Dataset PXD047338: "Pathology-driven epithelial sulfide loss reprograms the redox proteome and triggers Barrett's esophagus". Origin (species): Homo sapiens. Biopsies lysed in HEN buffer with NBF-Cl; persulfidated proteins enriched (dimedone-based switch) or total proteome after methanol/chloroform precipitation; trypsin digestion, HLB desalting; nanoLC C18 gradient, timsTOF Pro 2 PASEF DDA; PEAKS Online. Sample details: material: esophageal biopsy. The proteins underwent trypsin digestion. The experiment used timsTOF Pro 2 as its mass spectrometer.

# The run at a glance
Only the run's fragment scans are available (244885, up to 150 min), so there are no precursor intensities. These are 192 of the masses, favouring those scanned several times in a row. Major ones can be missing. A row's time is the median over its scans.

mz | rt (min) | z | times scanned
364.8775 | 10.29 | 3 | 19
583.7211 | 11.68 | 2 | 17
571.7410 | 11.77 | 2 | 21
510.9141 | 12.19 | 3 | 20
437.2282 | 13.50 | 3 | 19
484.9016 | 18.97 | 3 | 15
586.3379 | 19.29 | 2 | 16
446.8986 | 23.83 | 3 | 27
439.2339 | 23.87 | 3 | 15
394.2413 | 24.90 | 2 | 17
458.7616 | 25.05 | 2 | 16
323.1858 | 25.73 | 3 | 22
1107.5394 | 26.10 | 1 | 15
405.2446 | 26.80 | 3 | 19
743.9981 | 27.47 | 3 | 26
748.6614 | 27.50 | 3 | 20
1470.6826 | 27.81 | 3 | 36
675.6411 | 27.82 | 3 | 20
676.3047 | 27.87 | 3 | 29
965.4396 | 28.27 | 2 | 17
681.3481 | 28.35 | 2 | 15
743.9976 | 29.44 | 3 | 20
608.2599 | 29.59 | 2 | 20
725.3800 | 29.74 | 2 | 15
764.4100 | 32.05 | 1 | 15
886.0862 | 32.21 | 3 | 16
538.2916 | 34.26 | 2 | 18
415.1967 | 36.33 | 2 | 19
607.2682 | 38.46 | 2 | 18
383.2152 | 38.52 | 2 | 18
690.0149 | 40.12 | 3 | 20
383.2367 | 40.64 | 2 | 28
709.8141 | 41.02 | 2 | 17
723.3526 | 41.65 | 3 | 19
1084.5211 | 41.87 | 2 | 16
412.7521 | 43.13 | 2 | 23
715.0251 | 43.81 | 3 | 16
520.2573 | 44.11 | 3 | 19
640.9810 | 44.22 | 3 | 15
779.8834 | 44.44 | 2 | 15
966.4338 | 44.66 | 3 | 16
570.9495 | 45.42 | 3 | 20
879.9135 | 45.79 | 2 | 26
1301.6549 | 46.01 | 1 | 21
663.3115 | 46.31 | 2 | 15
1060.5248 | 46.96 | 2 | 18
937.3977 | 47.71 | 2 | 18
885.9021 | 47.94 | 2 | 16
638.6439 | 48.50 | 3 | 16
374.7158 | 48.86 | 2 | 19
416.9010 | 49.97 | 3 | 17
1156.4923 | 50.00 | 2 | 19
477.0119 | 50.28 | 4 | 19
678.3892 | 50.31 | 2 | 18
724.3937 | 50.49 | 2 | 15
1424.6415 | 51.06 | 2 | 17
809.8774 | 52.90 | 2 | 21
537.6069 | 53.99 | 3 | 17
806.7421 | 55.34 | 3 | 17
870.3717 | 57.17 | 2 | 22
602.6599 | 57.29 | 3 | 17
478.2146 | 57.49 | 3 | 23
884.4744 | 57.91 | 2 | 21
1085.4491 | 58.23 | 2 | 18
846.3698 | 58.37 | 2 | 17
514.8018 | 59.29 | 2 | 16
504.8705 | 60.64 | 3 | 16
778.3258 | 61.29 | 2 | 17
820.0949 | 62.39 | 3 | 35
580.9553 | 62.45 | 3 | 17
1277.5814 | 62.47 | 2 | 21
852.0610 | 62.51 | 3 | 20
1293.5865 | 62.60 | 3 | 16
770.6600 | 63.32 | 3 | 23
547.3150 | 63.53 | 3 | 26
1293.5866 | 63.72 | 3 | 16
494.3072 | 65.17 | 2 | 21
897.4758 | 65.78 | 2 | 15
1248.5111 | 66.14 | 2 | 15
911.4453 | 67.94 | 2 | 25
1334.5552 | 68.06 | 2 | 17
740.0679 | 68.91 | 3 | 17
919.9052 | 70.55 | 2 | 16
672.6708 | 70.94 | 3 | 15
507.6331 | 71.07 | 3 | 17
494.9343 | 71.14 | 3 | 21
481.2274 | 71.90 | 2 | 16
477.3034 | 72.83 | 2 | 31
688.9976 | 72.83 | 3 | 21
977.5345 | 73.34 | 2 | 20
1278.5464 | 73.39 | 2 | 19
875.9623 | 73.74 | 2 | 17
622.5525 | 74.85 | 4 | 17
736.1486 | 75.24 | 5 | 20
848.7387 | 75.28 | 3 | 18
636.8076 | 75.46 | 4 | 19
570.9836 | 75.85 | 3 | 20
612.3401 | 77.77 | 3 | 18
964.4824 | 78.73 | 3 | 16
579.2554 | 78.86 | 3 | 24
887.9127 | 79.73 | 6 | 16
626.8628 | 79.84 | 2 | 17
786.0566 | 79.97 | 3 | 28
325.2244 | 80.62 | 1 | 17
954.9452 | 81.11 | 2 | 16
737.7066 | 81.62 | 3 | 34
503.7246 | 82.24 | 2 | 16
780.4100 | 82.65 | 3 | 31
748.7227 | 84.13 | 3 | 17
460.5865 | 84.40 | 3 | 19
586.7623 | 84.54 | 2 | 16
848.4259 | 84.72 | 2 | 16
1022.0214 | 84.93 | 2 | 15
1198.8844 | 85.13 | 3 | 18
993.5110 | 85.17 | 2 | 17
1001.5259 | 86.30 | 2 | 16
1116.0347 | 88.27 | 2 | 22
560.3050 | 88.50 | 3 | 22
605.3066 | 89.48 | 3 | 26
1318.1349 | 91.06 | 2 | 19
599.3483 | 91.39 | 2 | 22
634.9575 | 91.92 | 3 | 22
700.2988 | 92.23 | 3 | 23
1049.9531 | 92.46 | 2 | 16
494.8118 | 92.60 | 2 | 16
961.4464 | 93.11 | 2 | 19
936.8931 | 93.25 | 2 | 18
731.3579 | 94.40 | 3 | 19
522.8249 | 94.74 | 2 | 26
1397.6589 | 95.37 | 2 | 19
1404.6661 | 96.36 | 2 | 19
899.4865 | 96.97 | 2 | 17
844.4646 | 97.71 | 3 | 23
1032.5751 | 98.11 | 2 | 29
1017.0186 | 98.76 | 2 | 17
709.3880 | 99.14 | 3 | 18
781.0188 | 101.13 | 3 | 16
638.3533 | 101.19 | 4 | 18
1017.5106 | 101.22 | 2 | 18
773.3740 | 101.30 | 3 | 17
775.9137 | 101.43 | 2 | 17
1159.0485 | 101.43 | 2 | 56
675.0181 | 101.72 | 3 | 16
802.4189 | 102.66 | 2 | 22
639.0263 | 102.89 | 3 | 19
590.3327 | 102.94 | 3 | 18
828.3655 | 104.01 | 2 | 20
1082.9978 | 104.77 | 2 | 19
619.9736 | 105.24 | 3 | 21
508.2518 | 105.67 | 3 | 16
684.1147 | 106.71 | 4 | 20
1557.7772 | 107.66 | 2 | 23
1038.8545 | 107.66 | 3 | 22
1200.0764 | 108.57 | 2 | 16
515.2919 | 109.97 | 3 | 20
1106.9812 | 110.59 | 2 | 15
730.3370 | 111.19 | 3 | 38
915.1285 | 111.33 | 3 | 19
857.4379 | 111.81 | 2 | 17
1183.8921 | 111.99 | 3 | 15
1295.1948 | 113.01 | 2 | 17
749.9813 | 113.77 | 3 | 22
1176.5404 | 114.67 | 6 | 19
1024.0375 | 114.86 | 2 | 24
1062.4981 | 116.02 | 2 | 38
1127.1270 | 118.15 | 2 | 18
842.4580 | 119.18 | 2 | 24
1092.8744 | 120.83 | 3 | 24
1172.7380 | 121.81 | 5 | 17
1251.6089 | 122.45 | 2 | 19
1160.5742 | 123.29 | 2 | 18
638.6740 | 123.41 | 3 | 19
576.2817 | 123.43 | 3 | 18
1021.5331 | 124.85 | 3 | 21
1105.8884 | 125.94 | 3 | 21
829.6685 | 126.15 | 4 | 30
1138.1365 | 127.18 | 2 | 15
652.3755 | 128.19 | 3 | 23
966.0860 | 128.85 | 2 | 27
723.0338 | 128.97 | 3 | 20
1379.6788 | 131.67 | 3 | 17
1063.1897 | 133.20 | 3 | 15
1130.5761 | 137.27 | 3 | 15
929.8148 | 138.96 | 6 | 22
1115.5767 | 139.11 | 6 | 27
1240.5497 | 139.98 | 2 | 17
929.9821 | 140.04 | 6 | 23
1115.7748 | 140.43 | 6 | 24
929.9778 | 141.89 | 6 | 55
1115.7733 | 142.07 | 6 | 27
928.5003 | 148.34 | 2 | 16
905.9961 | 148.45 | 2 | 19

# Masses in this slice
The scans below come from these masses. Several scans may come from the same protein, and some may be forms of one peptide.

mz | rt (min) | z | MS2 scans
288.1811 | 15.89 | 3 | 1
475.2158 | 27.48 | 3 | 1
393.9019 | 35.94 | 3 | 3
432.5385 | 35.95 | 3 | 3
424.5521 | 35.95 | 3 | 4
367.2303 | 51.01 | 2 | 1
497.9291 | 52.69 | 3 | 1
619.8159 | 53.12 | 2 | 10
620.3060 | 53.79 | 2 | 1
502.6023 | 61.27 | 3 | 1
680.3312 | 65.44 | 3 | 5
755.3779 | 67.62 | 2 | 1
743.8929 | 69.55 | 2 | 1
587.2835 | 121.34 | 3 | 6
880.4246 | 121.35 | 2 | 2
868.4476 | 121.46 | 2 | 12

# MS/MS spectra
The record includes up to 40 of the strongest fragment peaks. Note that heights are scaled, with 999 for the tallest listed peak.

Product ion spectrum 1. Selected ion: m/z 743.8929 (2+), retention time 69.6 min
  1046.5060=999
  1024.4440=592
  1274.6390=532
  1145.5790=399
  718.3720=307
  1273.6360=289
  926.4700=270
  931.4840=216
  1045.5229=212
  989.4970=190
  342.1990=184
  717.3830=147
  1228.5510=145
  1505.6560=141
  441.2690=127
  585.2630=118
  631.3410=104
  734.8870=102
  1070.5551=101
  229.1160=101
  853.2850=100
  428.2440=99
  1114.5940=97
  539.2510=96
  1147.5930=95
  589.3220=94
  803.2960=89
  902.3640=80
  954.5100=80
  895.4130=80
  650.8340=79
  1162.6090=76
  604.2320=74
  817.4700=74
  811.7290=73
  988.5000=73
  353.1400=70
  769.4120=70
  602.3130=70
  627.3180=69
Best hit: LVEVGGDVQ(+0.98)LDSVR, 50%; or LVEVGGDVQLDSVR at M+1, 35%
From: Galectin-7 (LGALS7, P47929)
Assignments (first sequence):
229.1160 → int VE
342.1990 → b3+
441.2690 → b4+
589.3220 → y5+
718.3720 → y6+
734.8870 → p-H2O++
769.4120 → b8+
989.4970 → y9+
1046.5060 → y10+
1145.5790 → y11+
1274.6390 → y12+

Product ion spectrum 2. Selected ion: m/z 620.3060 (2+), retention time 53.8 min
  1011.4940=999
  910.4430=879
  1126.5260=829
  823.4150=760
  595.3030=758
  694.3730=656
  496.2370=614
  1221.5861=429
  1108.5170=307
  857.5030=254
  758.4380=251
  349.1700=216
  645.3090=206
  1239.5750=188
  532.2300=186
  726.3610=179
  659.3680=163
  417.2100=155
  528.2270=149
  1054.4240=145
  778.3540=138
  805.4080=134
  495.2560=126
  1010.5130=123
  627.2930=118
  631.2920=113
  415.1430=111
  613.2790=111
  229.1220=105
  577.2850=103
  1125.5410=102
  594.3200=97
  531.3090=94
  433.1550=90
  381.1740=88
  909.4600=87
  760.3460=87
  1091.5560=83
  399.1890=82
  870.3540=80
Best hit: LDTSEVVFN(+0.98)SK, 95%
From: Galectin-7 (LGALS7, P47929)
Assignments:
349.1700 → y3+
399.1890 → b4-H2O+
433.1550 → int DTSE
496.2370 → y4+
528.2270 → b5-H2O+
577.2850 → y5-H2O+
595.3030 → y5+
627.2930 → b6-H2O+
645.3090 → b6+
694.3730 → y6+
726.3610 → b7-H2O+
805.4080 → y7-H2O+
823.4150 → y7+
910.4430 → y8+
1011.4940 → y9+
1108.5170 → y10-H2O+
1126.5260 → y10+

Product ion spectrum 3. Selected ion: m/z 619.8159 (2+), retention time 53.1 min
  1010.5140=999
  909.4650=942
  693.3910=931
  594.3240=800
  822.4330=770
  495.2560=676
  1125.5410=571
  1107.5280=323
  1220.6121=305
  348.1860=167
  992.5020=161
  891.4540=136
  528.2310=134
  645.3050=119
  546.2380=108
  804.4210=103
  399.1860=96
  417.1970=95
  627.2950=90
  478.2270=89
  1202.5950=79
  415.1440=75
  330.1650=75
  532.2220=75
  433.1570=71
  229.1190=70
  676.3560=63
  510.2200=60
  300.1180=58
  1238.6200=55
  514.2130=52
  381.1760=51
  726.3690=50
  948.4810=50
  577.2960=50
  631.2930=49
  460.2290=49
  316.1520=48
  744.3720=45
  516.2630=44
Relative to scan 2, the neutral mass is about 0.98 Da lighter. Shared peaks include that scan's b6+. Shifted by that mass: that scan's y3+ to 348.1860, y4+ to 495.2560, y5+ to 594.3240, y6+ to 693.3910, y7+ to 822.4330.
Best hit: LDTSEVVFNSK, 99%
From: Galectin-7 (LGALS7, P47929)
Assignments:
229.1190 → b2+
316.1520 → int SEV
330.1650 → b3+
348.1860 → y3+
399.1860 → b4-H2O+
417.1970 → b4+
433.1570 → int DTSE
478.2270 → y4-NH3+
495.2560 → y4+
528.2310 → b5-H2O+
546.2380 → b5+
577.2960 → y5-NH3+
594.3240 → y5+
627.2950 → b6-H2O+
645.3050 → b6+
676.3560 → y6-NH3+
693.3910 → y6+
726.3690 → b7-H2O+
744.3720 → b7+
804.4210 → y7-H2O+
822.4330 → y7+
891.4540 → b8+
909.4650 → y8+
992.5020 → y9-H2O+
1010.5140 → y9+
1107.5280 → y10-H2O+
1125.5410 → y10+
1238.6200 → p+

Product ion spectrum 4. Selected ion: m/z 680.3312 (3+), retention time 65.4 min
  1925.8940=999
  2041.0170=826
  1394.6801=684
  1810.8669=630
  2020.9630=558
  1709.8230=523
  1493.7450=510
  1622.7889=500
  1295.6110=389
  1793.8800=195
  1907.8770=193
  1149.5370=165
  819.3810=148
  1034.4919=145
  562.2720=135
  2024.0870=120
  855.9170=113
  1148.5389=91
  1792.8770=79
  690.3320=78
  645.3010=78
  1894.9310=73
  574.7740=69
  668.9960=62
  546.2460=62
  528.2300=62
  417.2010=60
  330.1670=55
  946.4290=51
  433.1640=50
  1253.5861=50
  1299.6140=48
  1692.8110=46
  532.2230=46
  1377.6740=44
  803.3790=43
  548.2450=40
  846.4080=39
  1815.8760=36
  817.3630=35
Compared with scan 3, this peptide measures about 800.35 Da heavier. Recurring here: that scan's b3+ and b4+. Shifted by that mass: scan 3's y3+ to 1148.5389 (y10+ here), y4+ to 1295.6110 (y11+ here), y5+ to 1394.6801 (y12+ here), y6+ to 1493.7450 (y13+ here), y7+ to 1622.7889 (y14+ here).
Best hit: LDTSEVVFNSKEQGSWGR, 99%
From: Galectin-7 (LGALS7, P47929)
Assignments:
330.1670 → b3+
417.2010 → b4+
528.2300 → b5-H2O+
562.2720 → y5+
574.7740 → y10++
690.3320 → y6+
803.3790 → y14-NH3++
846.4080 → y15-H2O++
1034.4919 → y9+
1148.5389 → y10+
1295.6110 → y11+
1394.6801 → y12+
1493.7450 → y13+
1622.7889 → y14+
1709.8230 → y15+
1810.8669 → y16+
1907.8770 → y17-H2O+
1925.8940 → y17+

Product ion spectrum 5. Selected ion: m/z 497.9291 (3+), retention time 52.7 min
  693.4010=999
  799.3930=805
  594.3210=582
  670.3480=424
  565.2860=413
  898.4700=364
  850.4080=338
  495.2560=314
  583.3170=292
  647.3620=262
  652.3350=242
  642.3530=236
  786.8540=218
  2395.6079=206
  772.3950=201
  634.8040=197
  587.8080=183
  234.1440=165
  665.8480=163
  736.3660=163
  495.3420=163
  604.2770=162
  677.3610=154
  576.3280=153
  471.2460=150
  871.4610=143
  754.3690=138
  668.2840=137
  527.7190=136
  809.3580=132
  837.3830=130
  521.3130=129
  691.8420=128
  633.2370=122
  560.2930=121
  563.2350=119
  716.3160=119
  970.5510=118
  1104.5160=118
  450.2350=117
Relative to scan 3, the neutral mass is about 253.15 Da heavier. Shared peaks include scan 3's y4+, y5+ and y6+. Shifted by that mass: that scan's b3+ to 583.3170 (b5+ here), b4+ to 670.3480 (b6+ here), b5+ to 799.3930 (b7+ here), b6+ to 898.4700 (b8+ here).
Best hit: PRLDTSEVVFNSK, 99%
From: Galectin-7 (LGALS7, P47929)
Assignments:
234.1440 → y2+
495.2560 → y4+
583.3170 → b5+
594.3210 → y5+
642.3530 → a6+
652.3350 → b6-H2O+
670.3480 → b6+
693.4010 → y6+
799.3930 → b7+
898.4700 → b8+

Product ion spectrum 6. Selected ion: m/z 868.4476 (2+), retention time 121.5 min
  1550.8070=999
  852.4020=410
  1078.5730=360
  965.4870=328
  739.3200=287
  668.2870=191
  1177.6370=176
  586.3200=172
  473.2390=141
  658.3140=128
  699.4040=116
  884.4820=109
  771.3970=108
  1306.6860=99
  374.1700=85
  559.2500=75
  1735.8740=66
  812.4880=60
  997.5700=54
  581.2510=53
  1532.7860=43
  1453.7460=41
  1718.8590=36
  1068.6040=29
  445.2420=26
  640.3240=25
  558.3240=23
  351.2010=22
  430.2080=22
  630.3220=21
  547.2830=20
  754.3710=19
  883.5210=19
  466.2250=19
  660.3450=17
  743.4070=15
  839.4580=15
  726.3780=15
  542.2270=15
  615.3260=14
Best hit: GQPFEVLIIASDDGFK, 99%
From: Galectin-7 (LGALS7, P47929)
Assignments:
351.2010 → y3+
374.1700 → int PFE
430.2080 → b4+
466.2250 → y4+
473.2390 → int PFEV
542.2270 → b5-NH3+
559.2500 → b5+
581.2510 → y5+
586.3200 → int PFEVL
630.3220 → a6+
658.3140 → b6+
668.2870 → y6+
699.4040 → int PFEVLI
739.3200 → y7+
743.4070 → a7+
754.3710 → b7-NH3+
771.3970 → b7+
852.4020 → y8+
884.4820 → b8+
965.4870 → y9+
997.5700 → b9+
1068.6040 → b10+
1078.5730 → y10+
1177.6370 → y11+
1306.6860 → y12+
1453.7460 → y13+
1532.7860 → y14-H2O+
1550.8070 → y14+
1735.8740 → p+

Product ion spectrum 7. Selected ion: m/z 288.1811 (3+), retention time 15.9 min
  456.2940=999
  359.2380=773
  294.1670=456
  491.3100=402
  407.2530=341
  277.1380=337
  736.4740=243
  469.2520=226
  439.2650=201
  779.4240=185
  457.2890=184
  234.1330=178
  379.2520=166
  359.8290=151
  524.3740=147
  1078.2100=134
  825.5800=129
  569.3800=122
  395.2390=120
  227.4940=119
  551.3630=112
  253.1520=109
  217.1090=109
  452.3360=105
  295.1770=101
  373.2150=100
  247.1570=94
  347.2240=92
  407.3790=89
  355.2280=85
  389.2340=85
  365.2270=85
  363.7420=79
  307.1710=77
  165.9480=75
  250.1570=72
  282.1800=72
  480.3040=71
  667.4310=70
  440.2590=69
Best hit: HRLPLAR, 85%
From: Galectin-7 (LGALS7, P47929)
Assignments:
277.1380 → b2-NH3+
282.1800 → p-H2O+++
294.1670 → b2+
359.2380 → y3+
379.2520 → a3+
389.2340 → b3-H2O+
407.2530 → b3+
439.2650 → y4-NH3+
456.2940 → y4+
569.3800 → y5+

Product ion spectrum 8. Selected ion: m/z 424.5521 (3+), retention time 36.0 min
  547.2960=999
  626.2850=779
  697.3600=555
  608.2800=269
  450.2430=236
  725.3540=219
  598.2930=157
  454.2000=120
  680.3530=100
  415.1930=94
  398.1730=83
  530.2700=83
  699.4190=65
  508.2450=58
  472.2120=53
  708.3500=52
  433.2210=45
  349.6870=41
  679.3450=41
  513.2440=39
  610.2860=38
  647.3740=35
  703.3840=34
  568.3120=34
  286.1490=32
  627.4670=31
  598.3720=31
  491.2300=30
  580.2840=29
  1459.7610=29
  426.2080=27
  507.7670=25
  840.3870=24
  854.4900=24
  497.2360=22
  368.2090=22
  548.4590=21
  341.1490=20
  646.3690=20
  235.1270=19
Best hit: EERGPGVPFQR, 99%
From: Galectin-7 (LGALS7, P47929)
Assignments:
286.1490 → y2-NH3+
415.1930 → b3+
433.2210 → y3-NH3+
450.2430 → y3+
454.2000 → b4-H2O+
472.2120 → b4+
530.2700 → y4-NH3+
547.2960 → y4+
598.2930 → a6+
608.2800 → b6-H2O+
626.2850 → b6+
646.3690 → y5+
697.3600 → a7+
703.3840 → y6+
725.3540 → b7+

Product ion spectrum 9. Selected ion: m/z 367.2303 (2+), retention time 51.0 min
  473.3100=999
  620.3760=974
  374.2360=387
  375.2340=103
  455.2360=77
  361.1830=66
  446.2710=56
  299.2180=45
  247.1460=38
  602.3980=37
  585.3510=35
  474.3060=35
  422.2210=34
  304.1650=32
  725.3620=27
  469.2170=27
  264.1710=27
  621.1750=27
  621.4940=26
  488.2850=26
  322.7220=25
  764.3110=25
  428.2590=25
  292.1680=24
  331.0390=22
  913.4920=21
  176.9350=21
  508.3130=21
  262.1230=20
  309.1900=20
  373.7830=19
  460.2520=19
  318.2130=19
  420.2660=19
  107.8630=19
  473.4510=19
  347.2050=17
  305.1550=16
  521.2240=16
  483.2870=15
Best hit: LFVIGGK, 65%
From: Kelch repeat and BTB domain-containing protein 3 (KBTBD3, Q8NAB2), if the peptide is right
Assignments:
247.1460 → int FV
374.2360 → y4+
473.3100 → b4+
620.3760 → y6+

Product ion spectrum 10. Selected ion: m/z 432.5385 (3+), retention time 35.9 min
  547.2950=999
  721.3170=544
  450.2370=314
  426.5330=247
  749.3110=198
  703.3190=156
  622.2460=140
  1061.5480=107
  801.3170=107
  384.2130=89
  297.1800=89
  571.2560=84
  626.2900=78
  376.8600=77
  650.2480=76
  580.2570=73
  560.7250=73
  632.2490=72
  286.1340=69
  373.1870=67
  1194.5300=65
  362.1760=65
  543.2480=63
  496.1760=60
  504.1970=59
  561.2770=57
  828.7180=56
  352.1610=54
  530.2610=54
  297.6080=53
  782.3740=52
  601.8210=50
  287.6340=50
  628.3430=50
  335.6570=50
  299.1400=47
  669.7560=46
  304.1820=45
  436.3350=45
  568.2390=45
Best hit: EERGPGVPFQR + an aluminium ion in place of three protons (+23.958 Da) (site open), 40%
From: Galectin-7 (LGALS7, P47929), if the peptide is right
Assignments:
373.1870 → int PFQ
426.5330 → p-H2O+++
450.2370 → y3+
496.1760 → b4+
530.2610 → y4-NH3+
547.2950 → y4+
622.2460 → a6+
632.2490 → b6-H2O+
650.2480 → b6+
721.3170 → a7+
749.3110 → b7+

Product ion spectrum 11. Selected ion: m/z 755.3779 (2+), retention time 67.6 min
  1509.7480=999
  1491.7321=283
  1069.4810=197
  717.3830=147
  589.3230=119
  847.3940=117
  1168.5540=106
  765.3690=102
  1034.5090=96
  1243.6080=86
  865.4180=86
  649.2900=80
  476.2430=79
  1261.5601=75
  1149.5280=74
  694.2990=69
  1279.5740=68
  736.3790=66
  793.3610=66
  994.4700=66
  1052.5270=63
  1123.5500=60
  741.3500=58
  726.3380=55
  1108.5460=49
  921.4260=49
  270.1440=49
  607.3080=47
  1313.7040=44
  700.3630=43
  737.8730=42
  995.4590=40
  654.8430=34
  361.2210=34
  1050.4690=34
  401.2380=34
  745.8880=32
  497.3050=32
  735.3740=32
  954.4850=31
Best hit: LVEVGGDVQLDSVR, carrying an aluminium ion in place of three protons (+23.958 Da) at an undetermined site, 90%
From: Galectin-7 (LGALS7, P47929)
Assignments:
361.2210 → y3+
476.2430 → y4+
589.3230 → y5+
649.2900 → y12++
694.2990 → b7+
700.3630 → y6-NH3+
717.3830 → y6+
765.3690 → a8+
793.3610 → b8+
921.4260 → b9+
994.4700 → y9-H2O+
1034.5090 → b10+
1069.4810 → y10+
1149.5280 → b11+
1168.5540 → y11+
1279.5740 → y12-H2O+
1509.7480 → p+

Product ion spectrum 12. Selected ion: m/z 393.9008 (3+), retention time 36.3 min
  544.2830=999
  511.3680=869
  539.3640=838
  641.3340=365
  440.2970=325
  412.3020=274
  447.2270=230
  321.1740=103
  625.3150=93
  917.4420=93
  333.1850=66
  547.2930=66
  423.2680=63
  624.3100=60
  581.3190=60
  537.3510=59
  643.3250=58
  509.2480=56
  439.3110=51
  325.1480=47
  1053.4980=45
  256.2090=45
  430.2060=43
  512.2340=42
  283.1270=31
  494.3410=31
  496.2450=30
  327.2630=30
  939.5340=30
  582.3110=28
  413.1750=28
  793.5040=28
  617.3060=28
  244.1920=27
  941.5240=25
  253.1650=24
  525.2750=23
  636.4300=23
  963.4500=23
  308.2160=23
Best hit: IRGLVPPNASR, 99%
From: Galectin-7 (LGALS7, P47929)
Assignments:
253.1650 → b2-NH3+
321.1740 → y6++
333.1850 → y3+
412.3020 → a4+
423.2680 → b4-NH3+
430.2060 → y4-NH3+
440.2970 → b4+
447.2270 → y4+
511.3680 → a5+
539.3640 → b5+
544.2830 → y5+
624.3100 → y6-NH3+
636.4300 → b6+
641.3340 → y6+

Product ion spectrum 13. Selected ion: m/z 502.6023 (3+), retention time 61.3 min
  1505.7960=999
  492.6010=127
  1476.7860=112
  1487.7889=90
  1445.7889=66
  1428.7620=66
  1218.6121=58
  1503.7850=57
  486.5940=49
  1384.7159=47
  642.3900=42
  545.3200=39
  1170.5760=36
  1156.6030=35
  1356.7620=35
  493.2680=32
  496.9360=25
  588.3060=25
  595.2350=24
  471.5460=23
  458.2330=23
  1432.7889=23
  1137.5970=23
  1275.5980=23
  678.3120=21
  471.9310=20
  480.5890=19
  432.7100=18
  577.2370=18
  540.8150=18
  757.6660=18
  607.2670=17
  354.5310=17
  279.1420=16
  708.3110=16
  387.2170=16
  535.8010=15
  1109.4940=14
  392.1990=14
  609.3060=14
Best hit: not identified

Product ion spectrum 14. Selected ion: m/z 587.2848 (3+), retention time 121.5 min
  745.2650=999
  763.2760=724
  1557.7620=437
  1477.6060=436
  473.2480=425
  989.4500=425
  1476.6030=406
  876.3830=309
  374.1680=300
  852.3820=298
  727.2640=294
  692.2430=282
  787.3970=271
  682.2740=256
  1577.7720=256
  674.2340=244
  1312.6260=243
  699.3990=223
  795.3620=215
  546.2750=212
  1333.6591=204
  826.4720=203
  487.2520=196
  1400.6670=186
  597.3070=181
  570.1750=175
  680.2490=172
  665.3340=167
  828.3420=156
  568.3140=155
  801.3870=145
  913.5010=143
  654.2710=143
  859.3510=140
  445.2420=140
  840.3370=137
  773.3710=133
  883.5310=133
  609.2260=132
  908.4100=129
Best hit: GQPFEVLIIASDDGFK, carrying an aluminium ion in place of three protons (+23.958 Da) at an undetermined site, 40%
From: Galectin-7 (LGALS7, P47929), if the peptide is right
Assignments:
374.1680 → int PFE
674.2340 → y6-H2O+
692.2430 → y6+
745.2650 → y7-H2O+
763.2760 → y7+
859.3510 → y8-NH3+
876.3830 → y8+
989.4500 → y9+
1312.6260 → y12-H2O+
1557.7620 → y14-NH3+

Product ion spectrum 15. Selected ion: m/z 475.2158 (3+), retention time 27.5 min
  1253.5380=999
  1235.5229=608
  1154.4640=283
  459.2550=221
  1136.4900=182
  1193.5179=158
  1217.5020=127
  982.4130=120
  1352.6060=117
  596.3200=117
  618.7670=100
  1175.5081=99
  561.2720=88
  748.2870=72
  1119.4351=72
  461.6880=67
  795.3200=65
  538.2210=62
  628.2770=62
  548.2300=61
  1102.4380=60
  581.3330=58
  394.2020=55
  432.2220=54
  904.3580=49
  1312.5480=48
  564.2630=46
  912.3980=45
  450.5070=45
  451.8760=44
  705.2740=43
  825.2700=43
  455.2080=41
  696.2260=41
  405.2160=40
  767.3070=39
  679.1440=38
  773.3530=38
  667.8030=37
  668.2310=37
Best hit: unknown

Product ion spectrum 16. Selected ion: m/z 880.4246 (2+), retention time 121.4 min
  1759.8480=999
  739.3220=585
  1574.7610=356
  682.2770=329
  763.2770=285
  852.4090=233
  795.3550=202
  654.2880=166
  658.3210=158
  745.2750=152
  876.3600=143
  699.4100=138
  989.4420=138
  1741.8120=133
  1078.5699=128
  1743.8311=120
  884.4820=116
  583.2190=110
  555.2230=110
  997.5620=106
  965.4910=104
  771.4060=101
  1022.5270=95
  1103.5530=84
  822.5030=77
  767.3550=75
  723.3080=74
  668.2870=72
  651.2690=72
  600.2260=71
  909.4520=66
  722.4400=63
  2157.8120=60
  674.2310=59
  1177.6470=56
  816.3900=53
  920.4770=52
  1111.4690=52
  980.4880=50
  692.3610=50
Best hit: GQPFEVLIIASDDGFK with an aluminium ion in place of three protons (+23.958 Da); the site is not settled, 40%
From: Galectin-7 (LGALS7, P47929), if the peptide is right
Assignments:
651.2690 → y6-NH3+
668.2870 → y6+
682.2770 → b6+
739.3220 → y7+
795.3550 → b7+
852.4090 → y8+
965.4910 → y9+
1078.5699 → y10+
1177.6470 → y11+
1574.7610 → y14+
1759.8480 → p+

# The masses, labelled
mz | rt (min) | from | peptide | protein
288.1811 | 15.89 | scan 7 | HRLPLAR | LGALS7
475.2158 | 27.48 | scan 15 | no label | -
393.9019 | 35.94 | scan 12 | IRGLVPPNASR | LGALS7
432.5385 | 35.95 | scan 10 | EERGPGVPFQR plus an aluminium ion in place of three protons (+23.958 Da), site not determined (only a guess) | LGALS7, if the peptide is right
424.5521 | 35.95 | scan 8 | EERGPGVPFQR | LGALS7
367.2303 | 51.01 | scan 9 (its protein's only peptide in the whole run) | LFVIGGK (uncertain) | KBTBD3, if the peptide is right (rests on one peptide)
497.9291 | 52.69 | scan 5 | PRLDTSEVVFNSK | LGALS7
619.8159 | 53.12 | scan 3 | LDTSEVVFNSK | LGALS7
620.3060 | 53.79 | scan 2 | LDTSEVVFN(+0.98)SK | LGALS7
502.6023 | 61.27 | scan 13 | no label | -
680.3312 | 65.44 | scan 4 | LDTSEVVFNSKEQGSWGR | LGALS7
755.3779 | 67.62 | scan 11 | LVEVGGDVQLDSVR plus an aluminium ion in place of three protons (+23.958 Da), site not determined | LGALS7
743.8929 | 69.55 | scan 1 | LVEVGGDVQ(+0.98)LDSVR (uncertain) | LGALS7
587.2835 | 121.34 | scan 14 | GQPFEVLIIASDDGFK, carrying an aluminium ion in place of three protons (+23.958 Da) at an undetermined site (only a guess) | LGALS7, if the peptide is right
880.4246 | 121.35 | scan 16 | GQPFEVLIIASDDGFK with an aluminium ion in place of three protons (+23.958 Da); the site is not settled (only a guess) | LGALS7, if the peptide is right
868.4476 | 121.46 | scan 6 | GQPFEVLIIASDDGFK | LGALS7

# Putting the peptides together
- Scans 1, 2, 3, 4, 5, 6, 7, 8, 11 and 12: 8 peptides of Galectin-7 (LGALS7, P47929). These scans cover residues 22-32, 53-99, 112-118 and 121-134 of its 136 residues. Scans 10, 14 and 16 may belong here too.